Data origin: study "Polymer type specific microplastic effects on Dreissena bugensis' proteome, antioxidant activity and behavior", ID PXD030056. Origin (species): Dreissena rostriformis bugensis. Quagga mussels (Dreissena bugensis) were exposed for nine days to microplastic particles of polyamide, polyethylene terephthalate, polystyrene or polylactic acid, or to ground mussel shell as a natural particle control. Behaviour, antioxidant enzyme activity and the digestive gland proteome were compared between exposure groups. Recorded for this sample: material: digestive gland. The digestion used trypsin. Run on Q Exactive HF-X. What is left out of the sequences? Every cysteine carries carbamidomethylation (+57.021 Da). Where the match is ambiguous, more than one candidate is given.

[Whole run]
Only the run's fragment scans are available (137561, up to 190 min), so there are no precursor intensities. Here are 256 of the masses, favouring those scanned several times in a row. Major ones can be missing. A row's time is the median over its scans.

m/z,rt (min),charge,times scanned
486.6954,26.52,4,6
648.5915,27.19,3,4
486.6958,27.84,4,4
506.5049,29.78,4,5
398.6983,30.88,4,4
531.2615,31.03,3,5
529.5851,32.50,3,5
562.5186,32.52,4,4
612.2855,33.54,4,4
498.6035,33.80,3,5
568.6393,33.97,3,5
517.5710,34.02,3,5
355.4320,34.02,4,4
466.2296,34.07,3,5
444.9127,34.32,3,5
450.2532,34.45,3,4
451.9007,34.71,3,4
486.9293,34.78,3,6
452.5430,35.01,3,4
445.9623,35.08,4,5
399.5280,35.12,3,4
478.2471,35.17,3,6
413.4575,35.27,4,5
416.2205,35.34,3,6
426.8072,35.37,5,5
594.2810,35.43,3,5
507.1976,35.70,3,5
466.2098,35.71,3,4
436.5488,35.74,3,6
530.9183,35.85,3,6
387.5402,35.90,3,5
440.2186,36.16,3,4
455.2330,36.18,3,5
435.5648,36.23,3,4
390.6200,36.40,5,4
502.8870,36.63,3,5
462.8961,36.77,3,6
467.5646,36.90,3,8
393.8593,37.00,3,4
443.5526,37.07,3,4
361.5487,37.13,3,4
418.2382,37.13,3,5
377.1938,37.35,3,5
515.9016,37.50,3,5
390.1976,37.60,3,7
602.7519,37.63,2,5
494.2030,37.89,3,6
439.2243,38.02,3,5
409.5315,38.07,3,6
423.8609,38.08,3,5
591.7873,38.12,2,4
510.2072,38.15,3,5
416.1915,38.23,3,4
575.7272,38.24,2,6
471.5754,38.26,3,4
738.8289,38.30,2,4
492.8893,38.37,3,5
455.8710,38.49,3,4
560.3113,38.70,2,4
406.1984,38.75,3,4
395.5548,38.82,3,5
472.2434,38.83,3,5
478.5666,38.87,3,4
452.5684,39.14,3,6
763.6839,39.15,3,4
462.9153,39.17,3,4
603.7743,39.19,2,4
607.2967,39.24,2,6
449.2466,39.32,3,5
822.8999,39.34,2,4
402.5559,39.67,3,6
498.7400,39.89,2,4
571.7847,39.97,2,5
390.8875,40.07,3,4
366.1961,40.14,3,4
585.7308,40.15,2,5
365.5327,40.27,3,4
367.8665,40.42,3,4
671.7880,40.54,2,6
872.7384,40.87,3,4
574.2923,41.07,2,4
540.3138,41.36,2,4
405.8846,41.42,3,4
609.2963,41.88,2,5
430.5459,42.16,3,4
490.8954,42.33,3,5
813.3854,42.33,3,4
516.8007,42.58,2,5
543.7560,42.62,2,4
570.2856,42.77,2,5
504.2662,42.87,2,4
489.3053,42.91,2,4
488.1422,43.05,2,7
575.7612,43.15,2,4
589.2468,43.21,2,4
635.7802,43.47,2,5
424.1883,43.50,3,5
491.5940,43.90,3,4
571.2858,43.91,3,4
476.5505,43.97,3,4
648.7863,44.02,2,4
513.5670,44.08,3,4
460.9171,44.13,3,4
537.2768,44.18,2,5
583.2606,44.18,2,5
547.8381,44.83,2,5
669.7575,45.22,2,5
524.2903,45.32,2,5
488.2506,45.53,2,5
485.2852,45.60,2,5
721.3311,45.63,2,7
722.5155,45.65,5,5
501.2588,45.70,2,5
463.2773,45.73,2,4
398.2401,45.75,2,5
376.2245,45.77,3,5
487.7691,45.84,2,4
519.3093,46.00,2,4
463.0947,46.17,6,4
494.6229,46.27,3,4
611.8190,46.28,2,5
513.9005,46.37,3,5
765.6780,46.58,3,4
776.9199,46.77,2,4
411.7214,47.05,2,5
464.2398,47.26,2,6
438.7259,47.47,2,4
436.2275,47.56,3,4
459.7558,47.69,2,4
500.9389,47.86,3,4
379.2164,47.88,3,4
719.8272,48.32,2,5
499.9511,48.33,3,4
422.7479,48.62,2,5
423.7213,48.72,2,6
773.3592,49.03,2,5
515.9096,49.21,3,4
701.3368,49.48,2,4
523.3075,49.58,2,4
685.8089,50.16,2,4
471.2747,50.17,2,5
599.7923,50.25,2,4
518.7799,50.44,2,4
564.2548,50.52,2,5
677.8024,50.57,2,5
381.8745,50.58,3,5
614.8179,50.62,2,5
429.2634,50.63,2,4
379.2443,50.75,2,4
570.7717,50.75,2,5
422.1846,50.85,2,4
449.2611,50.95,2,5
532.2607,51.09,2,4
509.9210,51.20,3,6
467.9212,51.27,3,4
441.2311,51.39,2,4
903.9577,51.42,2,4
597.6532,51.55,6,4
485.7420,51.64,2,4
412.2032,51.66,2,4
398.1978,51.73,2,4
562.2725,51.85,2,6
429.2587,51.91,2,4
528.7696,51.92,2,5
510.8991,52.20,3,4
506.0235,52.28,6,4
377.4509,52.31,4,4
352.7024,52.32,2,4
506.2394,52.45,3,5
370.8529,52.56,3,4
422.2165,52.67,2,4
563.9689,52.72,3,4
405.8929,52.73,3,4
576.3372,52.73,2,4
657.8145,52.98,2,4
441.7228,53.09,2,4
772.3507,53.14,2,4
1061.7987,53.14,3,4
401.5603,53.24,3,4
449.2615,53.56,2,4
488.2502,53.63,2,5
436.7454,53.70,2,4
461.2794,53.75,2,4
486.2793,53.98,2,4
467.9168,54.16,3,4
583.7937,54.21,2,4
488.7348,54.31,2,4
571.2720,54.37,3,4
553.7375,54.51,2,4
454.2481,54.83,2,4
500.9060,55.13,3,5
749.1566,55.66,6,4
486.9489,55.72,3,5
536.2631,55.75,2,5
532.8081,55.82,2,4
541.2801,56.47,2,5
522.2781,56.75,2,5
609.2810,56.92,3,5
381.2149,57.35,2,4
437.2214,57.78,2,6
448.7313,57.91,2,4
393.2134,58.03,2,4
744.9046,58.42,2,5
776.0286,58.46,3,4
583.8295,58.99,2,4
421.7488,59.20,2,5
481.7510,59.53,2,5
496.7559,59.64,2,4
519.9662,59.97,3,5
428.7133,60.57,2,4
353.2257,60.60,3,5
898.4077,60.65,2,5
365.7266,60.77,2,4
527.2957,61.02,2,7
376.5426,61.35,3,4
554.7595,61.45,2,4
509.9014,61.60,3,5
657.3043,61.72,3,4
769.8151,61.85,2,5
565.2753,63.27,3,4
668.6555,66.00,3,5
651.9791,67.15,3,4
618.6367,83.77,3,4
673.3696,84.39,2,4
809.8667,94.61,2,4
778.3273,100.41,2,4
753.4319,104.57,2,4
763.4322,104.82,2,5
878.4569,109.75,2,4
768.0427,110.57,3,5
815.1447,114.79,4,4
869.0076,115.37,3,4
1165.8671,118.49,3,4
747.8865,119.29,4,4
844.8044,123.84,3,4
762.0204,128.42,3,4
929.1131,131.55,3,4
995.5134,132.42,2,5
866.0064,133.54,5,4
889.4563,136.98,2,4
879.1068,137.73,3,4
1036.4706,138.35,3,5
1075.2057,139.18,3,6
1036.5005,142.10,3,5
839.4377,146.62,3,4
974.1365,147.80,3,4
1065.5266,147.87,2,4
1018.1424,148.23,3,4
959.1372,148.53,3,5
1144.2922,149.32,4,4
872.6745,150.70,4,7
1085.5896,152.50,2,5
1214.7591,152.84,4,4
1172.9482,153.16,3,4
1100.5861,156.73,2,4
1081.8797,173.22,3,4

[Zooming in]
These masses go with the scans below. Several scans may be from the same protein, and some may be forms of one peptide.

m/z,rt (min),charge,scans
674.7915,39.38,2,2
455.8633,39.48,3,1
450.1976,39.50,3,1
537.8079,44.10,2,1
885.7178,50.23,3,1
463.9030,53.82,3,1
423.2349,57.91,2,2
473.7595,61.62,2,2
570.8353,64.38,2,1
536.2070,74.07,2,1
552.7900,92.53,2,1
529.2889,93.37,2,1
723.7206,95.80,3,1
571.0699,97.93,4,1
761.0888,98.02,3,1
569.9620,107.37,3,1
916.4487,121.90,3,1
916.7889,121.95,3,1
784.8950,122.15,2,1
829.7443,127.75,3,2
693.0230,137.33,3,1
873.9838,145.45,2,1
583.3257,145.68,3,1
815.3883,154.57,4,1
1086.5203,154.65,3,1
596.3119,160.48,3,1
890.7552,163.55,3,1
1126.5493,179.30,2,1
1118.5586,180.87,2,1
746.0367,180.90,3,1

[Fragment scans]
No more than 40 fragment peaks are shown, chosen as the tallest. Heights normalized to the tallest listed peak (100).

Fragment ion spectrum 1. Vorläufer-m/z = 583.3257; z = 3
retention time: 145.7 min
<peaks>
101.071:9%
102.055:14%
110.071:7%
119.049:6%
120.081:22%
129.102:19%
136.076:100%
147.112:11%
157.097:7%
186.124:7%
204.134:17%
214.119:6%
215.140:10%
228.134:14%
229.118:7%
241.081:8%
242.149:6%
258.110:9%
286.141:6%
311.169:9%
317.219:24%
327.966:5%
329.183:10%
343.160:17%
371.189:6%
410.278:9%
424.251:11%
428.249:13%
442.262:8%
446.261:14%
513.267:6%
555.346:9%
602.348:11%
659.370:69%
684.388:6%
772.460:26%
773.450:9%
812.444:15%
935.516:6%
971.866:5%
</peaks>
Peak identities: 147.112 (y1+ +K) | 204.134 (y2+ +G) | 317.219 (y3+ +L) | 446.261 (y4+ +E) | 602.348 (y6+ +GV) | 659.370 (y7+ +G) | 772.460 (y8+ +L) | 935.516 (y9+ +Y) | 228.134 (b2+ +VQ) | 329.183 (b3+ +T) | 442.262 (b4+ +L) | 555.346 (b5+ +L) | 812.444 (b7+ +QE) | 129.102 (y1-H2O+) | 186.124 (y2-H2O+) | 428.249 (y4-H2O+) | 311.169 (b3-H2O+) | 424.251 (b4-H2O+) | 157.097 (int GV) | 214.119 (int GGV) | 215.140 (int TL) | 229.118 (int VE) | 242.149 (int LQ) | 258.110 (int QE) | 286.141 (int GVE) | 343.160 (int GGVE) | 371.189 (int LQE) | 101.071 (imm. Q) | 102.055 (imm. E) | 136.076 (imm. Y)
Leading candidate: VQTLLQEYLGGVELGK selected as M+1, firm
Protein: Hypoxia up-regulated protein 1 (DPMN_127647, A0A9D4GY04, Dreissena polymorpha)

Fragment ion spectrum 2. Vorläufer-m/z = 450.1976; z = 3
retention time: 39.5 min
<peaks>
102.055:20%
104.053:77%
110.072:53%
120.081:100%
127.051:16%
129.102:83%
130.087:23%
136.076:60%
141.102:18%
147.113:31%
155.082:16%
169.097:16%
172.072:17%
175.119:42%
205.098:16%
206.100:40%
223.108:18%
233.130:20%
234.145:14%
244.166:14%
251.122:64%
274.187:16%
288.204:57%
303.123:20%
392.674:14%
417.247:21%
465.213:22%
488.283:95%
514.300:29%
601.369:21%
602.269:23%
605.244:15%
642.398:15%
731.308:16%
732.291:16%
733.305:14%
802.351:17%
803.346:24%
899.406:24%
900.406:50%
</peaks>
Peak identities: 147.113 (y1+ +K) | 234.145 (y2+ +S) | 465.213 (y4+ +CA) | 602.269 (y5+ +H) | 731.308 (y6+ +E) | 802.351 (y7+ +A) | 899.406 (y8+ +P) | 129.102 (y1-H2O+) | 130.087 (y1-NH3+) | 392.674 (y7-H2O++) | 251.122 (a2+) | 102.055 (imm. E) | 104.053 (imm. M) | 110.072 (imm. H) | 120.081 (imm. F)
Leading candidate: MFGNPAEHCASK, firm
Protein: Hypoxia up-regulated protein 1 (DPMN_127647, A0A9D4GY04, Dreissena polymorpha)

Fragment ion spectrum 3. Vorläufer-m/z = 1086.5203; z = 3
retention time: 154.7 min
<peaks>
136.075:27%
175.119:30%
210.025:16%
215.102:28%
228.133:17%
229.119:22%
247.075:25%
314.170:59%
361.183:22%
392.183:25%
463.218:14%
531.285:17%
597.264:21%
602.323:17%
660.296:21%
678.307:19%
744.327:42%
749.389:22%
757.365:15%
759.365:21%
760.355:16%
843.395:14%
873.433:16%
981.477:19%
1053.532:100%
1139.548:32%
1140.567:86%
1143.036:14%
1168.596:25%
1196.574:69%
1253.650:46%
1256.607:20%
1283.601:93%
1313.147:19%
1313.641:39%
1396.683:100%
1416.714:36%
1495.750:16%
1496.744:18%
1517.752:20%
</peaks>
Peak identities: 1143.036 (y19++) | 1256.607 (y21++ +NL) | 1313.147 (y22++ +L) | 247.075 (b2+ +MD) | 1139.548 (b20++) | 1283.601 (b12-NH3+) | 1313.641 (y22++ iso1)
Leading candidate: MDESGILNLDLVETVFEKEDDEKSTWSK, tentative
Protein: Hypoxia up-regulated protein 1 (DPMN_127647, A0A9D4GY04, Dreissena polymorpha), if the peptide is right
Another precursor seems to contribute: DVVVDQTYLSPLVFSGYDR/2 at m/z 1087.04, with 175.119 (y1+) | 215.102 (b2+) | 314.170 (b3+) | 597.264 (y5+) | 744.327 (y6+) | 843.395 (y7+) | 1053.532 (y9+) | 1140.567 (y10+) | 1253.650 (y11+) | 1416.714 (y12+) | 1517.752 (y13+)

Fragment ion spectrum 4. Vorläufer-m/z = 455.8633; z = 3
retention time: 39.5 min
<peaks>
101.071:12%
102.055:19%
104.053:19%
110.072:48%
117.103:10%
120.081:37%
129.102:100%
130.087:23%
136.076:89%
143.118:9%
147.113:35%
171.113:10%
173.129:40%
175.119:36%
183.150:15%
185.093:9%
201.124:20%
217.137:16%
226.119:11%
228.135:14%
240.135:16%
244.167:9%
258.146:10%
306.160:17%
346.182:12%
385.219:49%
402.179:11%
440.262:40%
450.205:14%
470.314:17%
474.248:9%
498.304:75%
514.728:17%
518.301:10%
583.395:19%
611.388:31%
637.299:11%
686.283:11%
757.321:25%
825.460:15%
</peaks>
Peak identities: 147.113 (y1+ +K) | 450.205 (y8++) | 129.102 (y1-H2O+) | 130.087 (y1-NH3+) | 402.179 (b4-CH4SO+) | 102.055 (imm. E) | 104.053 (imm. M) | 110.072 (imm. H) | 120.081 (imm. F)
Leading candidate: M[Oxidation]FGNPAEHCASK selected as M+1, tentative
Protein: Hypoxia up-regulated protein 1 (DPMN_127647, A0A9D4GY04, Dreissena polymorpha), if the peptide is right

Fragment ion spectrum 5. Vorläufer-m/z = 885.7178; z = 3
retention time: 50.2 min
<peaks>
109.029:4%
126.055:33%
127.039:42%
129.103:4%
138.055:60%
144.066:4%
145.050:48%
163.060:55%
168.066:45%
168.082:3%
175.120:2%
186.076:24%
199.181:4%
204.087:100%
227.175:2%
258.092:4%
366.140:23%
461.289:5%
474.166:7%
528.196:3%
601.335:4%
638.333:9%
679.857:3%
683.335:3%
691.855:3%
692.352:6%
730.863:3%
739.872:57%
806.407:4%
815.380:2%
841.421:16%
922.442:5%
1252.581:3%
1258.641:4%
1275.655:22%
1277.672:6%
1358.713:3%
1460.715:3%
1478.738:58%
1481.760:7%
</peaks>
Peak identities: 461.289 (y3+ +WKK) | 806.407 (y6+ +TED) | 227.175 (b2+ +LI) | 815.380 (b7+) | 129.103 (y1-H2O+) | 683.335 (b6-NH3+) | 199.181 (a2+) | 138.055 (ox HexNAc fragment) | 144.066 (ox HexNAc fragment) | 168.066 (ox HexNAc-2H2O) | 186.076 (ox HexNAc-H2O) | 204.087 (ox HexNAc) | 366.140 (ox HexHexNAc) | 528.196 (ox Hex2HexNAc) | 638.333 (Y0++) | 739.872 (Y1++) | 841.421 (Y2++) | 922.442 (Y3++) | 1275.655 (Y0+) | 1478.738 (Y1+)
Leading candidate: LIN[Glycan:HexNAc2Hex6]ETEDWKK selected as M+1, good
Protein: Hypoxia up-regulated protein 1 (DPMN_127647, A0A9D4GY04, Dreissena polymorpha)

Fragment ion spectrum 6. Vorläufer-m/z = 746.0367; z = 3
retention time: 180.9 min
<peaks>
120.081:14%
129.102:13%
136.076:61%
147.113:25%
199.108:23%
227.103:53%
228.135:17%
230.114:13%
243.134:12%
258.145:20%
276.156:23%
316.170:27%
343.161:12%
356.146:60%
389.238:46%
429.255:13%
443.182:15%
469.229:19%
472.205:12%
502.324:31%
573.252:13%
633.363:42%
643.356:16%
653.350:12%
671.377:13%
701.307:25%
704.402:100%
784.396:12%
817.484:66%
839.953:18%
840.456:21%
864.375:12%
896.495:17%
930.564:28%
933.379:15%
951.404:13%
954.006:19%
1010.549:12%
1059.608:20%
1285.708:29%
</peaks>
Peak identities: 147.113 (y1+ +K) | 276.156 (y2+ +E) | 389.238 (y3+ +L) | 502.324 (y4+ +I) | 633.363 (y5+ +M) | 704.402 (y6+ +A) | 817.484 (y7+ +L) | 930.564 (y8+ +L) | 1059.608 (y9+ +E) | 1285.708 (y11+ +PE) | 643.356 (y11++) | 228.135 (b2+ +IN) | 343.161 (b3+ +D) | 472.205 (b4+ +E) | 573.252 (b5+ +T) | 701.307 (b6+ +Q) | 864.375 (b7+ +Y) | 951.404 (b8+ +S) | 129.102 (y1-H2O+) | 258.145 (y2-H2O+) | 199.108 (int PE-CO) | 227.103 (int PE) | 230.114 (int TQ) | 243.134 (int EL) | 316.170 (int LAM) | 356.146 (int PEE) | 429.255 (int LLAM) | 469.229 (int PEEL) | 653.350 (int PEELLA) | 136.076 (imm. Y)
Leading candidate: INDETQYSPEELLAMILEK, firm
Protein: Hypoxia up-regulated protein 1 (DPMN_127647, A0A9D4GY04, Dreissena polymorpha)

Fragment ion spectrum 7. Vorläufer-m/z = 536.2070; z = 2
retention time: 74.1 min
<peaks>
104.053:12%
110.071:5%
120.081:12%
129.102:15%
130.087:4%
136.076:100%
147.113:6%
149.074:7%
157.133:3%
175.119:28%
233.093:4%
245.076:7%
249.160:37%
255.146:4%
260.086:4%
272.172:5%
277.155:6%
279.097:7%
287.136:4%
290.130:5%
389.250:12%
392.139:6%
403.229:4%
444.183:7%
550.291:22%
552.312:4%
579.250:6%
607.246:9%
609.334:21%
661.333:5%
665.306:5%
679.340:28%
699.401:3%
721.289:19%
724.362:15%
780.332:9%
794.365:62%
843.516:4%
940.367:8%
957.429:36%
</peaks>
Peak identities: 175.119 (y1+ +R) | 272.172 (y2+ +P) | 665.306 (y5+ +DMF) | 780.332 (y6+ +D) | 940.367 (y7+ +C) | 255.146 (y2-NH3+) | 104.053 (imm. M) | 120.081 (imm. F)
Leading candidate: MCDDMFPR, firm
Protein: Hypoxia up-regulated protein 1 (DPMN_127647, A0A9D4GY04, Dreissena polymorpha)
Another precursor seems to contribute: DRDGYNYDGYTLR/3 at m/z 536.57, with 389.250 (y3+) | 444.183 (b4+) | 552.312 (y4+) | 607.246 (b5+) | 609.334 (y5+) | 721.289 (b6+) | 724.362 (y6+)

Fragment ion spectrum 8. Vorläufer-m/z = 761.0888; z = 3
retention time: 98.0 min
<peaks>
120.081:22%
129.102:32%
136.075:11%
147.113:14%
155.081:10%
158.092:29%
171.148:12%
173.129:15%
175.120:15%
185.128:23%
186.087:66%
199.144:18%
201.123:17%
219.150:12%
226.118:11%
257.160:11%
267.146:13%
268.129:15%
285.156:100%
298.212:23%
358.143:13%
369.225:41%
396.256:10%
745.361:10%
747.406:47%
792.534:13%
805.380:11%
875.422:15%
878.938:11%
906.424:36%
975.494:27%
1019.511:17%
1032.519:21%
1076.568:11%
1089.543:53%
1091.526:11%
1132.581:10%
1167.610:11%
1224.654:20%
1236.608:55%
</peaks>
Peak identities: 147.113 (y1+ +K) | 805.380 (y7+) | 906.424 (y8+ +T) | 1019.511 (y9+ +I) | 185.128 (b2+ +IA) | 298.212 (b3+ +L) | 792.534 (b8+) | 129.102 (y1-H2O+)
Leading candidate: IALVKPGIPMEIITNDDSARK, good
Protein: Hypoxia up-regulated protein 1 (DPMN_127647, A0A9D4GY04, Dreissena polymorpha)

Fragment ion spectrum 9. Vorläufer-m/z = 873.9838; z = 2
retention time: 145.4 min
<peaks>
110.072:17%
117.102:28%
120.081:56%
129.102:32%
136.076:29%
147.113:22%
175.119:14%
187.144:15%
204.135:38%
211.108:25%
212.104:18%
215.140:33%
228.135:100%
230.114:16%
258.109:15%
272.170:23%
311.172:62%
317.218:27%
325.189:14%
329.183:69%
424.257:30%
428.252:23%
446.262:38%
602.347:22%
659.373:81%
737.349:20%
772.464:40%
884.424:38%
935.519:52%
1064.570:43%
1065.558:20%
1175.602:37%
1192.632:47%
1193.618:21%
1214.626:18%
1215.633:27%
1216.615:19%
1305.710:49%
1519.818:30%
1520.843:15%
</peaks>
Peak identities: 147.113 (y1+ +K) | 204.135 (y2+ +G) | 317.218 (y3+ +L) | 446.262 (y4+ +E) | 602.347 (y6+ +GV) | 659.373 (y7+ +G) | 772.464 (y8+ +L) | 935.519 (y9+ +Y) | 1064.570 (y10+ +E) | 1192.632 (y11+ +Q) | 1305.710 (y12+ +L) | 228.135 (b2+ +VQ) | 329.183 (b3+ +T) | 129.102 (y1-H2O+) | 428.252 (y4-H2O+) | 1175.602 (y11-NH3+) | 211.108 (b2-NH3+) | 311.172 (b3-H2O+) | 424.257 (b4-H2O+) | 187.144 (int TL-CO) | 212.104 (int QT-H2O) | 215.140 (int TL) | 230.114 (int QT) | 258.109 (int QE) | 136.076 (imm. Y)
Leading candidate: VQTLLQEYLGGVELGK, firm
Protein: Hypoxia up-regulated protein 1 (DPMN_127647, A0A9D4GY04, Dreissena polymorpha)

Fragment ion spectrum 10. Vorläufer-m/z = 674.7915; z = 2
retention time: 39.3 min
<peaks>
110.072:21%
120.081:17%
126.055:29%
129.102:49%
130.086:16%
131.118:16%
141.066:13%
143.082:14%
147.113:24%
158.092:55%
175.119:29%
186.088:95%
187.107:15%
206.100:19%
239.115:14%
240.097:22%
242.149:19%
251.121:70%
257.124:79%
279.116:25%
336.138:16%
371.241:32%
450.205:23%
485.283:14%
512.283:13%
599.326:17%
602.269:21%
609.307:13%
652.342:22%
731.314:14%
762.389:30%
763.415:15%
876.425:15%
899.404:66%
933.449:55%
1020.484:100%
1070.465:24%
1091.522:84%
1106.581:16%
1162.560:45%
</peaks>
Same neutral mass as scan 2, at another charge and at about the same time. Recurring here: that scan's y1+, y5+, y6+ and y8+.
Peak identities: 147.113 (y1+ +K) | 602.269 (y5+) | 731.314 (y6+ +E) | 899.404 (y8+ +PA) | 450.205 (y8++) | 1070.465 (y10+ +GN) | 279.116 (b2+ +MF) | 336.138 (b3+ +G) | 129.102 (y1-H2O+) | 130.086 (y1-NH3+) | 251.121 (a2+) | 110.072 (imm. H) | 120.081 (imm. F)
Leading candidate: MFGNPAEHCASK, firm
Protein: Hypoxia up-regulated protein 1 (DPMN_127647, A0A9D4GY04, Dreissena polymorpha)

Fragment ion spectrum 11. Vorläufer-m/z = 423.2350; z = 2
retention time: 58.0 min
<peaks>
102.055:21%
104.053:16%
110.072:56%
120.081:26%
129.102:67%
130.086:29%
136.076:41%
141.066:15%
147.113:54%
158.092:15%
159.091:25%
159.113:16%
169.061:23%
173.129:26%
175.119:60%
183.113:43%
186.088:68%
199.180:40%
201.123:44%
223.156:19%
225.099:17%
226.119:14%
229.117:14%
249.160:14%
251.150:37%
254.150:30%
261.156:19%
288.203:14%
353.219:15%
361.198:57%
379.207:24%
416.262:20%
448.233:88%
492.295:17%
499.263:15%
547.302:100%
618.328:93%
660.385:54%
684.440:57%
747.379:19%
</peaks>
Peak identities: 175.119 (y1+ +R) | 288.203 (y2+ +L) | 448.233 (y3+ +C) | 547.302 (y4+ +V) | 660.385 (y5+ +I) | 186.088 (b2+ +AN) | 379.207 (y6-NH3++) | 169.061 (b2-NH3+) | 158.092 (a2+)
Leading candidate: ANIVCLR, firm
Protein: Hypoxia up-regulated protein 1 (DPMN_127647, A0A9D4GY04, Dreissena polymorpha)

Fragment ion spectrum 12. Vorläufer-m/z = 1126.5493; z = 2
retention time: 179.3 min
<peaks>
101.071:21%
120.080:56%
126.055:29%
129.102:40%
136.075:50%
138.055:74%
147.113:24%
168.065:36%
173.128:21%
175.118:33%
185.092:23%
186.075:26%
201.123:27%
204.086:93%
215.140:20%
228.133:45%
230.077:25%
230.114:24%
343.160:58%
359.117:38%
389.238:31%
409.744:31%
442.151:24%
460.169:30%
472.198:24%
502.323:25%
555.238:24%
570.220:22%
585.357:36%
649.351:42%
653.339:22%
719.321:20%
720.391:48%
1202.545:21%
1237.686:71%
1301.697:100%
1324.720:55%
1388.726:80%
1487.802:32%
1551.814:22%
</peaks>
Relative to scan 6, this peptide measures about 16.00 Da heavier. Shared peaks include scan 6's b2+, b3+, b4+, y1+, y3+ and y4+. Shifted by that mass: scan 6's y5+ to 649.351, y6+ to 720.391, y11+ to 1301.697.
Peak identities: 147.113 (y1+ +K) | 389.238 (y3+ +LE) | 502.323 (y4+ +I) | 649.351 (y5+ +M[Oxidation]) | 720.391 (y6+ +A) | 1301.697 (y11+) | 1388.726 (y12+ +S) | 1551.814 (y13+ +Y) | 228.133 (b2+ +IN) | 343.160 (b3+ +D) | 472.198 (b4+ +E) | 129.102 (y1-H2O+) | 585.357 (y5-CH4SO+) | 1487.802 (y13-CH4SO+) | 555.238 (b5-H2O+) | 359.117 (int NDE) | 460.169 (int NDET) | 101.071 (imm. Q) | 136.075 (imm. Y)
Leading candidate: INDETQYSPEELLAM[Oxidation]ILEK, firm
Protein: Hypoxia up-regulated protein 1 (DPMN_127647, A0A9D4GY04, Dreissena polymorpha)

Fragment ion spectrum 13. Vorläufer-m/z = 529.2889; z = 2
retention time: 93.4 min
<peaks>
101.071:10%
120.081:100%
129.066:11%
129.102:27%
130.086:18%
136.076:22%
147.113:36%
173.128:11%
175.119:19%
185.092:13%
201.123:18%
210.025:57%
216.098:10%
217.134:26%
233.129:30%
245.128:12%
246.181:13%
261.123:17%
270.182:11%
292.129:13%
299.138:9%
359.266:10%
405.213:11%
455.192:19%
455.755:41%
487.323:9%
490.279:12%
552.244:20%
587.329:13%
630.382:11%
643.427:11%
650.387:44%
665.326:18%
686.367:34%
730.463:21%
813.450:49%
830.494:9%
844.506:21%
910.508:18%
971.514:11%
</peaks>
Peak identities: 147.113 (y1+ +K) | 246.181 (y2+ +V) | 359.266 (y3+ +L) | 487.323 (y4+ +Q) | 650.387 (y5+ +Y) | 813.450 (y6+ +Y) | 910.508 (y7+ +P) | 455.755 (y7++) | 245.128 (b2+ +FP) | 129.102 (y1-H2O+) | 130.086 (y1-NH3+) | 217.134 (a2+) | 233.129 (int PY-CO) | 261.123 (int PY) | 292.129 (int YQ) | 405.213 (int YQL) | 455.192 (int YYQ) | 552.244 (int PYYQ) | 665.326 (int PYYQL) | 101.071 (imm. Q) | 120.081 (imm. F) | 136.076 (imm. Y)
Leading candidate: FPYYQLVK, firm
Protein: Hypoxia up-regulated protein 1 (DPMN_127647, A0A9D4GY04, Dreissena polymorpha)

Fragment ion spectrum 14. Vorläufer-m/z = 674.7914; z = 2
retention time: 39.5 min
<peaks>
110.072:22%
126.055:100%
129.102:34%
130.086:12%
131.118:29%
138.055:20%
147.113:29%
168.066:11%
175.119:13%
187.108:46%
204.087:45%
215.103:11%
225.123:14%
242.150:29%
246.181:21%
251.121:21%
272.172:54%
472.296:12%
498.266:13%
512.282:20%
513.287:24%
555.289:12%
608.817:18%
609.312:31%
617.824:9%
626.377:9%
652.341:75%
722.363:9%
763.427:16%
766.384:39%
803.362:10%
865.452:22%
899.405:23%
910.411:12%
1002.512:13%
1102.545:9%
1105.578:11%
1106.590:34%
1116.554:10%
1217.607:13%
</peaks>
Peak identities: 147.113 (y1+ +K) | 899.405 (y8+) | 129.102 (y1-H2O+) | 130.086 (y1-NH3+) | 251.121 (a2+) | 110.072 (imm. H)
Leading candidate: MFGNPAEHCASK, tentative
Protein: Hypoxia up-regulated protein 1 (DPMN_127647, A0A9D4GY04, Dreissena polymorpha), if the peptide is right

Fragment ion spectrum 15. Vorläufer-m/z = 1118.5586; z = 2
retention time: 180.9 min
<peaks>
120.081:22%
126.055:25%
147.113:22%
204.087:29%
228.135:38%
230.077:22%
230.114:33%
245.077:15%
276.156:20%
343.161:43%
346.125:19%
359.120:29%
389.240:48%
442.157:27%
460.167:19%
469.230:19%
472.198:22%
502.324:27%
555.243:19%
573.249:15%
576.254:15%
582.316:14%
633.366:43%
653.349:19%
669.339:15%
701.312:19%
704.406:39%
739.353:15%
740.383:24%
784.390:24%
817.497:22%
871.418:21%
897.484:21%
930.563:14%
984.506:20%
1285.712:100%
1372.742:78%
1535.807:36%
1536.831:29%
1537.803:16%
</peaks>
The same neutral mass as scan 6, in a different charge state and at about the same time. Shared peaks include that scan's y1+, y2+, y3+, y4+, y5+, y6+, y8+ and y11+.
Peak identities: 147.113 (y1+ +K) | 276.156 (y2+ +E) | 389.240 (y3+ +L) | 502.324 (y4+ +I) | 633.366 (y5+ +M) | 704.406 (y6+ +A) | 930.563 (y8+ +LL) | 1285.712 (y11+ +PEE) | 1372.742 (y12+ +S) | 1535.807 (y13+ +Y) | 228.135 (b2+ +IN) | 343.161 (b3+ +D) | 573.249 (b5+ +ET) | 701.312 (b6+ +Q) | 555.243 (b5-H2O+) | 230.077 (int ND) | 230.114 (int TQ) | 245.077 (int DE) | 346.125 (int DET) | 359.120 (int NDE) | 460.167 (int NDET) | 469.230 (int PEEL) | 582.316 (int PEELL) | 653.349 (int PEELLA)
Leading candidate: INDETQYSPEELLAMILEK, firm
Protein: Hypoxia up-regulated protein 1 (DPMN_127647, A0A9D4GY04, Dreissena polymorpha)

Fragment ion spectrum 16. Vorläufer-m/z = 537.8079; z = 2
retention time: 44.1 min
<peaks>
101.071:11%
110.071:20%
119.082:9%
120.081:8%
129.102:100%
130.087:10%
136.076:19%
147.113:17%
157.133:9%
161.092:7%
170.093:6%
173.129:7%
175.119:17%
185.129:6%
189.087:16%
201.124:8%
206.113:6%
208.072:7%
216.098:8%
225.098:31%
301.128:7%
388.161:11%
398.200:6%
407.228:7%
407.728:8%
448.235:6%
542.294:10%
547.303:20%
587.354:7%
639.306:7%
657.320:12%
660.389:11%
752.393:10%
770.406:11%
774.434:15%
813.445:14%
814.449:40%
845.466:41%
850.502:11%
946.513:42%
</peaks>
Relative to scan 11, this peptide measures about 229.15 Da heavier. Shared peaks include scan 11's y1+, y3+, y4+ and y5+.
Peak identities: 175.119 (y1+ +R) | 448.235 (y3+ +CL) | 547.303 (y4+ +V) | 660.389 (y5+ +I) | 774.434 (y6+ +N) | 845.466 (y7+ +A) | 946.513 (y8+ +T) | 398.200 (b4-NH3+)
Leading candidate: KTANIVCLR, firm
Protein: Hypoxia up-regulated protein 1 (DPMN_127647, A0A9D4GY04, Dreissena polymorpha)

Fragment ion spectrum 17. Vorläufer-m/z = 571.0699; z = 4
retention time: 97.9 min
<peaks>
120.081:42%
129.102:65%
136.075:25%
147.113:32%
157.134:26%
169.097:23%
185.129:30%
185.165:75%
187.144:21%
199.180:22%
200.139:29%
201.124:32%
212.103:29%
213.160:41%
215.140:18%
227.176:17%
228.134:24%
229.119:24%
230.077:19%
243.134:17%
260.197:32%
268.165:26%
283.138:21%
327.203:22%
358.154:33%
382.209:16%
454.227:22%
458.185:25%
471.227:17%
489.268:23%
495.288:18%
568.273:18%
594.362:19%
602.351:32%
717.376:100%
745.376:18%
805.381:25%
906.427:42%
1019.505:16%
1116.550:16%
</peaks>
The same neutral mass as scan 8, in a different charge state and at about the same time. The peaks in common include that scan's b2+, y1+, y7+, y8+ and y9+.
Peak identities: 147.113 (y1+ +K) | 805.381 (y7+) | 906.427 (y8+ +T) | 1019.505 (y9+ +I) | 745.376 (y13++) | 185.129 (b2+ +IA) | 129.102 (y1-H2O+) | 157.134 (a2+)
Leading candidate: IALVKPGIPMEIITNDDSARK, good
Protein: Hypoxia up-regulated protein 1 (DPMN_127647, A0A9D4GY04, Dreissena polymorpha)

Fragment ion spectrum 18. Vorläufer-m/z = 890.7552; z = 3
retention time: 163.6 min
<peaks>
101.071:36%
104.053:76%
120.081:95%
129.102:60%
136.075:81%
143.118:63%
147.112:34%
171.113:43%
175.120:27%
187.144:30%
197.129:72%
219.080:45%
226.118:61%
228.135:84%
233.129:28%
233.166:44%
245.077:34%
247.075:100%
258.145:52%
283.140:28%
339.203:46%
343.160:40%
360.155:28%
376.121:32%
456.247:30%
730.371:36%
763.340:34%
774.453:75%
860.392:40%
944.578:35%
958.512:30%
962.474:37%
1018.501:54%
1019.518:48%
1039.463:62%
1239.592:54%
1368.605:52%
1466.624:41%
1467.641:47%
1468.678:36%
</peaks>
Peak identities: 147.112 (y1+ +K) | 763.340 (y6+) | 1039.463 (y8+ +FE) | 1239.592 (y10+ +TV) | 1368.605 (y11+ +E) | 1018.501 (y17++) | 247.075 (b2+ +MD) | 376.121 (b3+ +E) | 860.392 (b8+) | 129.102 (y1-H2O+) | 258.145 (y2-H2O+) | 219.080 (a2+) | 343.160 (int NLD) | 456.247 (int LNLD) | 104.053 (imm. M) | 120.081 (imm. F)
Leading candidate: MDESGILNLDLVETVFEKEDDEK selected as M+2, good
Protein: Hypoxia up-regulated protein 1 (DPMN_127647, A0A9D4GY04, Dreissena polymorpha)

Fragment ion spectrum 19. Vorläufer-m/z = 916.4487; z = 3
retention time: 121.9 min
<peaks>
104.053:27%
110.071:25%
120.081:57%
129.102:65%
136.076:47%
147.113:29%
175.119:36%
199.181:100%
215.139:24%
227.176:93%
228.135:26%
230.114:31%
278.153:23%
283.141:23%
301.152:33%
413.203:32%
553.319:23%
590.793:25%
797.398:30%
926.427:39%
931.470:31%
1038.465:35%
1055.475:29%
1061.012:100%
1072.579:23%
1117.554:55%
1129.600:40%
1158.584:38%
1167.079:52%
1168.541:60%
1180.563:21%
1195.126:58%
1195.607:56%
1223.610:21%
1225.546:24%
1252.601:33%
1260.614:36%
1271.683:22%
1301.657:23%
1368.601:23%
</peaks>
Peak identities: 147.113 (y1+ +K) | 278.153 (y2+ +M) | 553.319 (y4+ +FK) | 797.398 (y6+ +ED) | 926.427 (y7+ +E) | 1055.475 (y8+ +E) | 1168.541 (y9+ +L) | 1260.614 (y22++) | 227.176 (b2+ +IL) | 1180.563 (b11+) | 590.793 (b11++) | 129.102 (y1-H2O+) | 1038.465 (y8-NH3+) | 199.181 (a2+) | 228.135 (int QV) | 104.053 (imm. M) | 110.071 (imm. H) | 120.081 (imm. F)
Leading candidate: ILSANVDHMAQVEGLLEEEDFKMK selected as M+1, good
Protein: Hypoxia up-regulated protein 1 (DPMN_127647, A0A9D4GY04, Dreissena polymorpha)

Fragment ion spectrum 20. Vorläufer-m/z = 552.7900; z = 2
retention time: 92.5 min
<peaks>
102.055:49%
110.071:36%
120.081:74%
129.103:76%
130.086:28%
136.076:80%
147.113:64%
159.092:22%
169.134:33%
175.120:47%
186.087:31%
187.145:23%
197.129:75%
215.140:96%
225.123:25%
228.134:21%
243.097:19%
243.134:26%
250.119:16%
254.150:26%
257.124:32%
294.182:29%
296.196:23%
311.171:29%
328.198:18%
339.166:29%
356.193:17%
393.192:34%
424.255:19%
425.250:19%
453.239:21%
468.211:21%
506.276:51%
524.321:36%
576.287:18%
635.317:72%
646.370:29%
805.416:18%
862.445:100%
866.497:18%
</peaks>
Peak identities: 175.120 (y1+ +R) | 393.192 (y3+ +SM) | 506.276 (y4+ +I) | 635.317 (y5+ +E) | 805.416 (y7+ +GL) | 862.445 (y8+ +G) | 243.134 (b2+ +EL) | 225.123 (b2-H2O+) | 339.166 (b4-H2O+) | 102.055 (a1+) | 215.140 (a2+) | 228.134 (int LGG)
Leading candidate: ELGGLEISMR, firm
Protein: Hypoxia up-regulated protein 1 (DPMN_127647, A0A9D4GY04, Dreissena polymorpha)

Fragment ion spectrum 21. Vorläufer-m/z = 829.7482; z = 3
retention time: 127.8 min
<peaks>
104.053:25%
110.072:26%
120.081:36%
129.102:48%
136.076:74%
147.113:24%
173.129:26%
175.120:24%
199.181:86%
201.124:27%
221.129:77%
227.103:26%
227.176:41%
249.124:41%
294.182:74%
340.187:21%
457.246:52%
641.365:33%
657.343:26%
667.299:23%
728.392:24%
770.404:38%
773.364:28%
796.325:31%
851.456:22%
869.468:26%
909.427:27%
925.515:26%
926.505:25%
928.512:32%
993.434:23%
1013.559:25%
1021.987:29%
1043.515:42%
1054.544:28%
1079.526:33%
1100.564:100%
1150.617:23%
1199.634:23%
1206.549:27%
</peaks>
Peak identities: 147.113 (y1+ +K) | 294.182 (y2+ +F) | 667.299 (y5+ +EED) | 796.325 (y6+ +E) | 909.427 (y7+ +L) | 1079.526 (y9+ +GL) | 227.176 (b2+ +IL) | 129.102 (y1-H2O+) | 199.181 (a2+) | 104.053 (imm. M) | 110.072 (imm. H) | 120.081 (imm. F)
Leading candidate: ILSANVDHMAQVEGLLEEEDFK, good
Protein: Hypoxia up-regulated protein 1 (DPMN_127647, A0A9D4GY04, Dreissena polymorpha)

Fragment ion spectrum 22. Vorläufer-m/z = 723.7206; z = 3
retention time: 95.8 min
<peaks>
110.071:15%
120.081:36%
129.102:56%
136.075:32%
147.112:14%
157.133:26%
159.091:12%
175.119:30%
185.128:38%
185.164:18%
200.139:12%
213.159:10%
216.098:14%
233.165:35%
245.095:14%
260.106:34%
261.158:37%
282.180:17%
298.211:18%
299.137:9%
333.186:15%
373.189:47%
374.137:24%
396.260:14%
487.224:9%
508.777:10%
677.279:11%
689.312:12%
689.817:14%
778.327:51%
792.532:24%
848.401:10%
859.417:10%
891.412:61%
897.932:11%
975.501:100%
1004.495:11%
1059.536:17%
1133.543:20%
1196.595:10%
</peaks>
Against scan 8, this peptide measures about 112.10 Da lighter. Recurring here: scan 8's b2+, b3+ and b8+.
Peak identities: 175.119 (y1+ +R) | 333.186 (y3+ +SA) | 677.279 (y6+ +NDD) | 778.327 (y7+ +T) | 891.412 (y8+ +I) | 1004.495 (y9+ +I) | 1133.543 (y10+ +E) | 689.312 (y12++ +PM[Oxidation]) | 185.128 (b2+ +IA) | 298.211 (b3+ +L) | 792.532 (b8+) | 216.098 (y4-NH3++) | 157.133 (a2+) | 374.137 (int PM[Oxidation]E) | 396.260 (int KPGI) | 689.817 (y12++ iso1)
Leading candidate: IALVKPGIPM[Oxidation]EIITNDDSAR, firm
Protein: Hypoxia up-regulated protein 1 (DPMN_127647, A0A9D4GY04, Dreissena polymorpha)

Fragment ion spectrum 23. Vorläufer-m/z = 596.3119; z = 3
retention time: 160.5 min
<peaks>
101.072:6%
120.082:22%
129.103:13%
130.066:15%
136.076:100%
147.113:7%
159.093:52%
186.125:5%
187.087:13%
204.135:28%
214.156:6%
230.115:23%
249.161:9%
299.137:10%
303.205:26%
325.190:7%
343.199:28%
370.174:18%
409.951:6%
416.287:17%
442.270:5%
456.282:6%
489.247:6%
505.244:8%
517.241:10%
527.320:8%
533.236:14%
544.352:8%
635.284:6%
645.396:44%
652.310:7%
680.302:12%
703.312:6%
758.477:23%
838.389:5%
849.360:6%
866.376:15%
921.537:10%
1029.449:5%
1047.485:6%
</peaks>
Peak identities: 147.113 (y1+ +K) | 204.135 (y2+ +G) | 303.205 (y3+ +V) | 416.287 (y4+ +I) | 544.352 (y5+ +Q) | 645.396 (y6+ +T) | 758.477 (y7+ +L) | 921.537 (y8+ +Y) | 533.236 (b5+) | 680.302 (b6+ +F) | 866.376 (b7+ +W) | 1029.449 (b8+ +Y) | 129.103 (y1-H2O+) | 186.125 (y2-H2O+) | 527.320 (y5-NH3+) | 849.360 (b7-NH3+) | 505.244 (a5+) | 652.310 (a6+) | 838.389 (a7+) | 230.115 (int TQ) | 299.137 (int PSN) | 325.190 (int LTQ-H2O) | 343.199 (int LTQ) | 370.174 (int PSNA) | 442.270 (int TQIV) | 456.282 (int LTQI) | 517.241 (int PSNAF) | 101.072 (imm. Q) | 120.082 (imm. F) | 136.076 (imm. Y) | 159.093 (imm. W)
Leading candidate: YPSNAFWYLTQIVGK, firm
Protein: Hypoxia up-regulated protein 1 (DPMN_127647, A0A9D4GY04, Dreissena polymorpha)

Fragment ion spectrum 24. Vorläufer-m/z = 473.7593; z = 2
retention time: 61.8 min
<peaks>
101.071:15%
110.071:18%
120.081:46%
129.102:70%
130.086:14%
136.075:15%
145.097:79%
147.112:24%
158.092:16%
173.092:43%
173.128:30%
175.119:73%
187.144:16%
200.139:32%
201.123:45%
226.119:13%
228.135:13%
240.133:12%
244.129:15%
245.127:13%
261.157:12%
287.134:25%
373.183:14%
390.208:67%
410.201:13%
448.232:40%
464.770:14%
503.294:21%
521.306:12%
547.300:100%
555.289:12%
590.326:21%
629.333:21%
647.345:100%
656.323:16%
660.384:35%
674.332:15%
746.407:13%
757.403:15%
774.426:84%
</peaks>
Compared with scan 11, this peptide measures about 101.05 Da heavier. Shared peaks include scan 11's y1+, y3+, y4+ and y5+. Moved by the same mass: that scan's b2+ to 287.134 (b3+ here).
Peak identities: 175.119 (y1+ +R) | 448.232 (y3+ +CL) | 547.300 (y4+ +V) | 660.384 (y5+ +I) | 774.426 (y6+ +N) | 173.092 (b2+ +TA) | 287.134 (b3+ +N) | 158.092 (y1-NH3+) | 757.403 (y6-NH3+) | 145.097 (a2+) | 200.139 (int NI-CO) | 228.135 (int NI)
Leading candidate: TANIVCLR, firm
Protein: Hypoxia up-regulated protein 1 (DPMN_127647, A0A9D4GY04, Dreissena polymorpha)
Another precursor seems to contribute: DIKDTTVGSLSQR/3 at m/z 473.92, with 390.208 (y3+) | 503.294 (y4+) | 590.326 (y5+) | 647.345 (y6+) | 674.332 (b6+)

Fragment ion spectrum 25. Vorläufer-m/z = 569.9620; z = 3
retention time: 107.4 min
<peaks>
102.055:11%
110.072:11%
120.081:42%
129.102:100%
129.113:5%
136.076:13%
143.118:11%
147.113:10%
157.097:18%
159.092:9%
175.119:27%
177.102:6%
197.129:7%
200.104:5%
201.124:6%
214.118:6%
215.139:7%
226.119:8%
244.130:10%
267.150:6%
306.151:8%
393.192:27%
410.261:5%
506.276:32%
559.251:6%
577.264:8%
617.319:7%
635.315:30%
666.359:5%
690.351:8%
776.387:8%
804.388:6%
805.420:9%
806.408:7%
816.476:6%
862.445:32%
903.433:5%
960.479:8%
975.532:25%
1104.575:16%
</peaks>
Relative to scan 20, this peptide measures about 603.30 Da heavier. The peaks in common include scan 20's y1+, y3+, y4+, y5+, y7+ and y8+.
Peak identities: 175.119 (y1+ +R) | 393.192 (y3+ +SM) | 506.276 (y4+ +I) | 635.315 (y5+ +E) | 805.420 (y7+ +GL) | 862.445 (y8+ +G) | 975.532 (y9+ +L) | 1104.575 (y10+ +E) | 776.387 (y14++) | 157.097 (b2+ +GV) | 214.118 (b3+ +G) | 960.479 (b10+) | 129.102 (a2+) | 201.124 (int IS) | 244.130 (int DK) | 102.055 (imm. E) | 120.081 (imm. F) | 129.113 (imm. R)
Leading candidate: GVGFDKELGGLEISMR, firm
Protein: Hypoxia up-regulated protein 1 (DPMN_127647, A0A9D4GY04, Dreissena polymorpha)

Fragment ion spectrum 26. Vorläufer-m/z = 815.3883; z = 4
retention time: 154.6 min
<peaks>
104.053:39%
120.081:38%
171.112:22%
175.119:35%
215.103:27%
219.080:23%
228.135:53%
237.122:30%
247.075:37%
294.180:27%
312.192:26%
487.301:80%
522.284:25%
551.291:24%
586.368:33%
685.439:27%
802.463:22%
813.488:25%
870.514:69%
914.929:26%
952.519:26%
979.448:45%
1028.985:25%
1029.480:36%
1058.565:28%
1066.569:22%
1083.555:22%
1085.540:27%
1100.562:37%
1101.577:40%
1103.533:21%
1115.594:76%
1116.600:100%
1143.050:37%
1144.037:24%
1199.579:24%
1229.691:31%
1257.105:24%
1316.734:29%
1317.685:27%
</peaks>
Peak identities: 914.929 (y15++) | 979.448 (y16++ +E) | 1028.985 (y17++ +V) | 1085.540 (y18++ +L) | 1143.050 (y19++ +D) | 1199.579 (y20++ +L) | 247.075 (b2+ +MD) | 219.080 (a2+) | 104.053 (imm. M) | 120.081 (imm. F) | 1029.480 (y17++ iso1)
Leading candidate: MDESGILNLDLVETVFEKEDDEKSTWSK selected as M+1, tentative; MDESGILN[Deamidated]LDLVETVFEKEDDEKSTWSK, tentative
Protein: Hypoxia up-regulated protein 1 (DPMN_127647, A0A9D4GY04, Dreissena polymorpha)

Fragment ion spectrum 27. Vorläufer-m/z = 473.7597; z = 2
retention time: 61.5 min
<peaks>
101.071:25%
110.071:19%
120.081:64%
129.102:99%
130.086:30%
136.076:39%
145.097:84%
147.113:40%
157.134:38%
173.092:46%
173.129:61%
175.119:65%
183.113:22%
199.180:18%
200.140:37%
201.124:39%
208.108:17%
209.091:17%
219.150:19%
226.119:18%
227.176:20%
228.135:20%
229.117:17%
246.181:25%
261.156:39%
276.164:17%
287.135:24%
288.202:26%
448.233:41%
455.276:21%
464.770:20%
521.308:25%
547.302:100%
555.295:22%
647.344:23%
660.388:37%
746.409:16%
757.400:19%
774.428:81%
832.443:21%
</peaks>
Same precursor as scan 24 and at about the same time. Recurring here: scan 24's b2+, b3+, y1+, y3+, y4+, y5+ and y6+.
Peak identities: 175.119 (y1+ +R) | 288.202 (y2+ +L) | 448.233 (y3+ +C) | 547.302 (y4+ +V) | 660.388 (y5+ +I) | 774.428 (y6+ +N) | 173.092 (b2+ +TA) | 287.135 (b3+ +N) | 757.400 (y6-NH3+) | 145.097 (a2+)
Leading candidate: TANIVCLR, firm
Protein: Hypoxia up-regulated protein 1 (DPMN_127647, A0A9D4GY04, Dreissena polymorpha)

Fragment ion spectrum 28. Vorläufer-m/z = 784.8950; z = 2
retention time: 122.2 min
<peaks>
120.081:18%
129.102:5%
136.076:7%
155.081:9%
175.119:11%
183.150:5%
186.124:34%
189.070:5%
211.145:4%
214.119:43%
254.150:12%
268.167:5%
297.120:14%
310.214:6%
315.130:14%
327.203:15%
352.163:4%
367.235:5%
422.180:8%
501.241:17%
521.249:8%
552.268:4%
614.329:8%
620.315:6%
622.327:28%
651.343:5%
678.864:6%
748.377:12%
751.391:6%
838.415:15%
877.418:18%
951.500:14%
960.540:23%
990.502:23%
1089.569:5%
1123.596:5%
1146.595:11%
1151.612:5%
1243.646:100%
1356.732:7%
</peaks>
Peak identities: 175.119 (y1+ +R) | 501.241 (y4+ +PND) | 614.329 (y5+ +L) | 751.391 (y6+ +H) | 838.415 (y7+ +S) | 951.500 (y8+ +I) | 1151.612 (y10+ +SI) | 189.070 (b2+ +GM) | 1146.595 (b11-H2O+)
Leading candidate: GMLDSIISHLPNDR selected as M+1, good
Protein: RNA helicase (DPMN_150876, A0A9D4J6E5, Dreissena polymorpha)
Another precursor seems to contribute: NVLPGVLEQVVSCR/2 at m/z 785.42, with 214.119 (b2+) | 327.203 (b3+) | 422.180 (y3+) | 521.249 (y4+) | 620.315 (y5+) | 748.377 (y6+) | 877.418 (y7+) | 990.502 (y8+) | 1089.569 (y9+) | 1243.646 (y11+) | 1356.732 (y12+)

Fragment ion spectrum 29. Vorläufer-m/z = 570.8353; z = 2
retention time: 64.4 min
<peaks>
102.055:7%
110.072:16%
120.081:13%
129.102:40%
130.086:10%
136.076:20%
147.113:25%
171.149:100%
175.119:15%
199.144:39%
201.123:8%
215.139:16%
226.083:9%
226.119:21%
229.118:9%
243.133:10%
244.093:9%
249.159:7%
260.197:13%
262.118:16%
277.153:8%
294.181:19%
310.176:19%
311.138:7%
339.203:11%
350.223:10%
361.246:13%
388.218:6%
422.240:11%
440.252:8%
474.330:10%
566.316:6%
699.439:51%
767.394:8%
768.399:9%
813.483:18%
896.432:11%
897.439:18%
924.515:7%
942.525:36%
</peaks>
Peak identities: 147.113 (y1+ +K) | 260.197 (y2+ +I) | 361.246 (y3+ +T) | 474.330 (y4+ +L) | 699.439 (y6+ +PQ) | 350.223 (y6++) | 813.483 (y7+ +N) | 942.525 (y8+ +E) | 199.144 (b2+ +VV) | 129.102 (y1-H2O+) | 130.086 (y1-NH3+) | 924.515 (y8-H2O+) | 310.176 (b3-H2O+) | 171.149 (a2+) | 201.123 (int VE-CO) | 215.139 (int LT) | 226.083 (int EN-H2O) | 226.119 (int PQ) | 229.118 (int VE) | 244.093 (int EN) | 339.203 (int PQL) | 440.252 (int PQLT) | 102.055 (imm. E)
Leading candidate: VVENPQLTIK, firm
Protein: Hypoxia up-regulated protein 1 (DPMN_127647, A0A9D4GY04, Dreissena polymorpha)

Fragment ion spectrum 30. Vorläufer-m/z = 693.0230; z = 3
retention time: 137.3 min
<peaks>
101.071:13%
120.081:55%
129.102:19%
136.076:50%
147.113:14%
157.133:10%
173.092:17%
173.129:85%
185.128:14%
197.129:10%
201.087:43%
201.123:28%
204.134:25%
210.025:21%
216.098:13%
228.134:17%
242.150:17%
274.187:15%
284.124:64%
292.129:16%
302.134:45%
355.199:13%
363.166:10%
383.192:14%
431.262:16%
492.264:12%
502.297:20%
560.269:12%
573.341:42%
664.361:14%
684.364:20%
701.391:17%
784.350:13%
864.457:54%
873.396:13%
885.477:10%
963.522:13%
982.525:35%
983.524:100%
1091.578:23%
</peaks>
Peak identities: 147.113 (y1+ +K) | 204.134 (y2+ +G) | 431.262 (y4+ +NL) | 502.297 (y5+ +A) | 573.341 (y6+ +A) | 701.391 (y7+ +Q) | 864.457 (y8+ +Y) | 963.522 (y9+ +V) | 1091.578 (y11+ +GA) | 201.123 (b2+ +SI) | 873.396 (b9+) | 129.102 (y1-H2O+) | 684.364 (y7-NH3+) | 784.350 (b8-H2O+) | 173.129 (a2+) | 157.133 (int AL-CO) | 173.092 (int EA-CO) | 185.128 (int AL) | 201.087 (int EA) | 216.098 (int NT) | 228.134 (int IN) | 242.150 (int ALG) | 292.129 (int YQ) | 363.166 (int YQA) | 101.071 (imm. Q) | 136.076 (imm. Y)
Leading candidate: SINTDEAAALGAVYQAANLGK, firm
Protein: Hypoxia up-regulated protein 1 (DPMN_127647, A0A9D4GY04, Dreissena polymorpha)

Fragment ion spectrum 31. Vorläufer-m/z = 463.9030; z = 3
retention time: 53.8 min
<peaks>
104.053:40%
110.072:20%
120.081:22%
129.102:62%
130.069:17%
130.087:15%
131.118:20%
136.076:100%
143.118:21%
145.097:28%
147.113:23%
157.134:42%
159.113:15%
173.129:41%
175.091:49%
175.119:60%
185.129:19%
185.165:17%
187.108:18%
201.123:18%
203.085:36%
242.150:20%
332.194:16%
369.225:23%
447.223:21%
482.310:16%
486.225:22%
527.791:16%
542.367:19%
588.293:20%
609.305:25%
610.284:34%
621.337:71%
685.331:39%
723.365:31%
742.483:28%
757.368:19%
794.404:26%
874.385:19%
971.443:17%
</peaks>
Peak identities: 175.119 (y1+ +R) | 609.305 (y10++) | 874.385 (y7-NH3+) | 145.097 (a2+)
Leading candidate: TANIVCLRN[Deamidated]GDR, speculative
Protein: Hypoxia up-regulated protein 1 (DPMN_127647, A0A9D4GY04, Dreissena polymorpha), if the peptide is right

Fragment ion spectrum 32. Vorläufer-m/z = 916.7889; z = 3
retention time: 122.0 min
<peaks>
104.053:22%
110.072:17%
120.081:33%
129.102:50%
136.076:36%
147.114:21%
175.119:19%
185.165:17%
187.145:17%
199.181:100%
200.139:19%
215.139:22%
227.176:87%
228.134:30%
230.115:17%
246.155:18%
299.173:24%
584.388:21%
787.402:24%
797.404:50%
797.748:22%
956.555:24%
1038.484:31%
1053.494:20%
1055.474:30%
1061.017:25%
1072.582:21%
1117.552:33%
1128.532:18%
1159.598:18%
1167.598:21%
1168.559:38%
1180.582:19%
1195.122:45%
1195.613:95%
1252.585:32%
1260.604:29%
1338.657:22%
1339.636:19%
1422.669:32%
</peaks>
Peak identities: 147.114 (y1+ +K) | 1055.474 (y8+) | 1168.559 (y9+ +L) | 1338.657 (y11+ +GL) | 1260.604 (y22++) | 227.176 (b2+ +IL) | 1180.582 (b11+) | 129.102 (y1-H2O+) | 199.181 (a2+) | 299.173 (int AQV) | 104.053 (imm. M) | 110.072 (imm. H) | 120.081 (imm. F)
Leading candidate: ILSANVDHMAQVEGLLEEEDFKMK selected as M+2, good
Protein: Hypoxia up-regulated protein 1 (DPMN_127647, A0A9D4GY04, Dreissena polymorpha)

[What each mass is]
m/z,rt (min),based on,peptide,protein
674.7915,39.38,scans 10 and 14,MFGNPAEHCASK,Hypoxia up-regulated protein 1 (A0A9D4GY04)
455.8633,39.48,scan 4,M[Oxidation]FGNPAEHCASK selected as M+1 (uncertain),"Hypoxia up-regulated protein 1 (A0A9D4GY04), if the peptide is right"
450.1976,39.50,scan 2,MFGNPAEHCASK,Hypoxia up-regulated protein 1 (A0A9D4GY04)
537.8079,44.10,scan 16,KTANIVCLR,Hypoxia up-regulated protein 1 (A0A9D4GY04)
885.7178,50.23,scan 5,LIN[Glycan:HexNAc2Hex6]ETEDWKK selected as M+1,Hypoxia up-regulated protein 1 (A0A9D4GY04)
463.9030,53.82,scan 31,TANIVCLRN[Deamidated]GDR (only a guess),"Hypoxia up-regulated protein 1 (A0A9D4GY04), if the peptide is right"
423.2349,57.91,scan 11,ANIVCLR,Hypoxia up-regulated protein 1 (A0A9D4GY04)
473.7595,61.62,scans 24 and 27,TANIVCLR,Hypoxia up-regulated protein 1 (A0A9D4GY04)
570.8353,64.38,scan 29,VVENPQLTIK,Hypoxia up-regulated protein 1 (A0A9D4GY04)
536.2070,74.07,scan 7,MCDDMFPR,Hypoxia up-regulated protein 1 (A0A9D4GY04)
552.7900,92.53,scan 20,ELGGLEISMR,Hypoxia up-regulated protein 1 (A0A9D4GY04)
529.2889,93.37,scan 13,FPYYQLVK,Hypoxia up-regulated protein 1 (A0A9D4GY04)
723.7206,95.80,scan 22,IALVKPGIPM[Oxidation]EIITNDDSAR,Hypoxia up-regulated protein 1 (A0A9D4GY04)
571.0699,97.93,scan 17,IALVKPGIPMEIITNDDSARK,Hypoxia up-regulated protein 1 (A0A9D4GY04)
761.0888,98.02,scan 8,IALVKPGIPMEIITNDDSARK,Hypoxia up-regulated protein 1 (A0A9D4GY04)
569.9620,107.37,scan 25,GVGFDKELGGLEISMR,Hypoxia up-regulated protein 1 (A0A9D4GY04)
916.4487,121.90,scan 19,ILSANVDHMAQVEGLLEEEDFKMK selected as M+1,Hypoxia up-regulated protein 1 (A0A9D4GY04)
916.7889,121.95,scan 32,ILSANVDHMAQVEGLLEEEDFKMK selected as M+2,Hypoxia up-regulated protein 1 (A0A9D4GY04)
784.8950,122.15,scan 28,GMLDSIISHLPNDR selected as M+1,RNA helicase (A0A9D4J6E5)
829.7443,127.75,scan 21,ILSANVDHMAQVEGLLEEEDFK,Hypoxia up-regulated protein 1 (A0A9D4GY04)
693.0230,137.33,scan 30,SINTDEAAALGAVYQAANLGK,Hypoxia up-regulated protein 1 (A0A9D4GY04)
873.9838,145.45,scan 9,VQTLLQEYLGGVELGK,Hypoxia up-regulated protein 1 (A0A9D4GY04)
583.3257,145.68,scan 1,VQTLLQEYLGGVELGK selected as M+1,Hypoxia up-regulated protein 1 (A0A9D4GY04)
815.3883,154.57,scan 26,MDESGILNLDLVETVFEKEDDEKSTWSK selected as M+1 (uncertain),Hypoxia up-regulated protein 1 (A0A9D4GY04)
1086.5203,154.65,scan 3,MDESGILNLDLVETVFEKEDDEKSTWSK (uncertain),"Hypoxia up-regulated protein 1 (A0A9D4GY04), if the peptide is right"
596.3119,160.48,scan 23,YPSNAFWYLTQIVGK,Hypoxia up-regulated protein 1 (A0A9D4GY04)
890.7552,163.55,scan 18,MDESGILNLDLVETVFEKEDDEK selected as M+2,Hypoxia up-regulated protein 1 (A0A9D4GY04)
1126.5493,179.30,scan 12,INDETQYSPEELLAM[Oxidation]ILEK,Hypoxia up-regulated protein 1 (A0A9D4GY04)
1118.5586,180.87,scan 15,INDETQYSPEELLAMILEK,Hypoxia up-regulated protein 1 (A0A9D4GY04)
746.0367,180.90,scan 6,INDETQYSPEELLAMILEK,Hypoxia up-regulated protein 1 (A0A9D4GY04)

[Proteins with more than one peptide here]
- Scans 1, 2, 5, 6, 7, 8, 9, 10, 11, 12, 13, 15, 16, 17, 18, 19, 20, 21, 22, 23, 24, 25, 26, 27, 29, 30 and 32: 20 peptides of Hypoxia up-regulated protein 1 (DPMN_127647, A0A9D4GY04, Dreissena polymorpha). These scans cover residues 38-66, 71-97, 111-118, 129-147, 247-272, 311-334, 343-350, 384-420, 540-567 and 858-867 of its 1013 residues. Scans 3, 4, 14 and 31 may belong here too.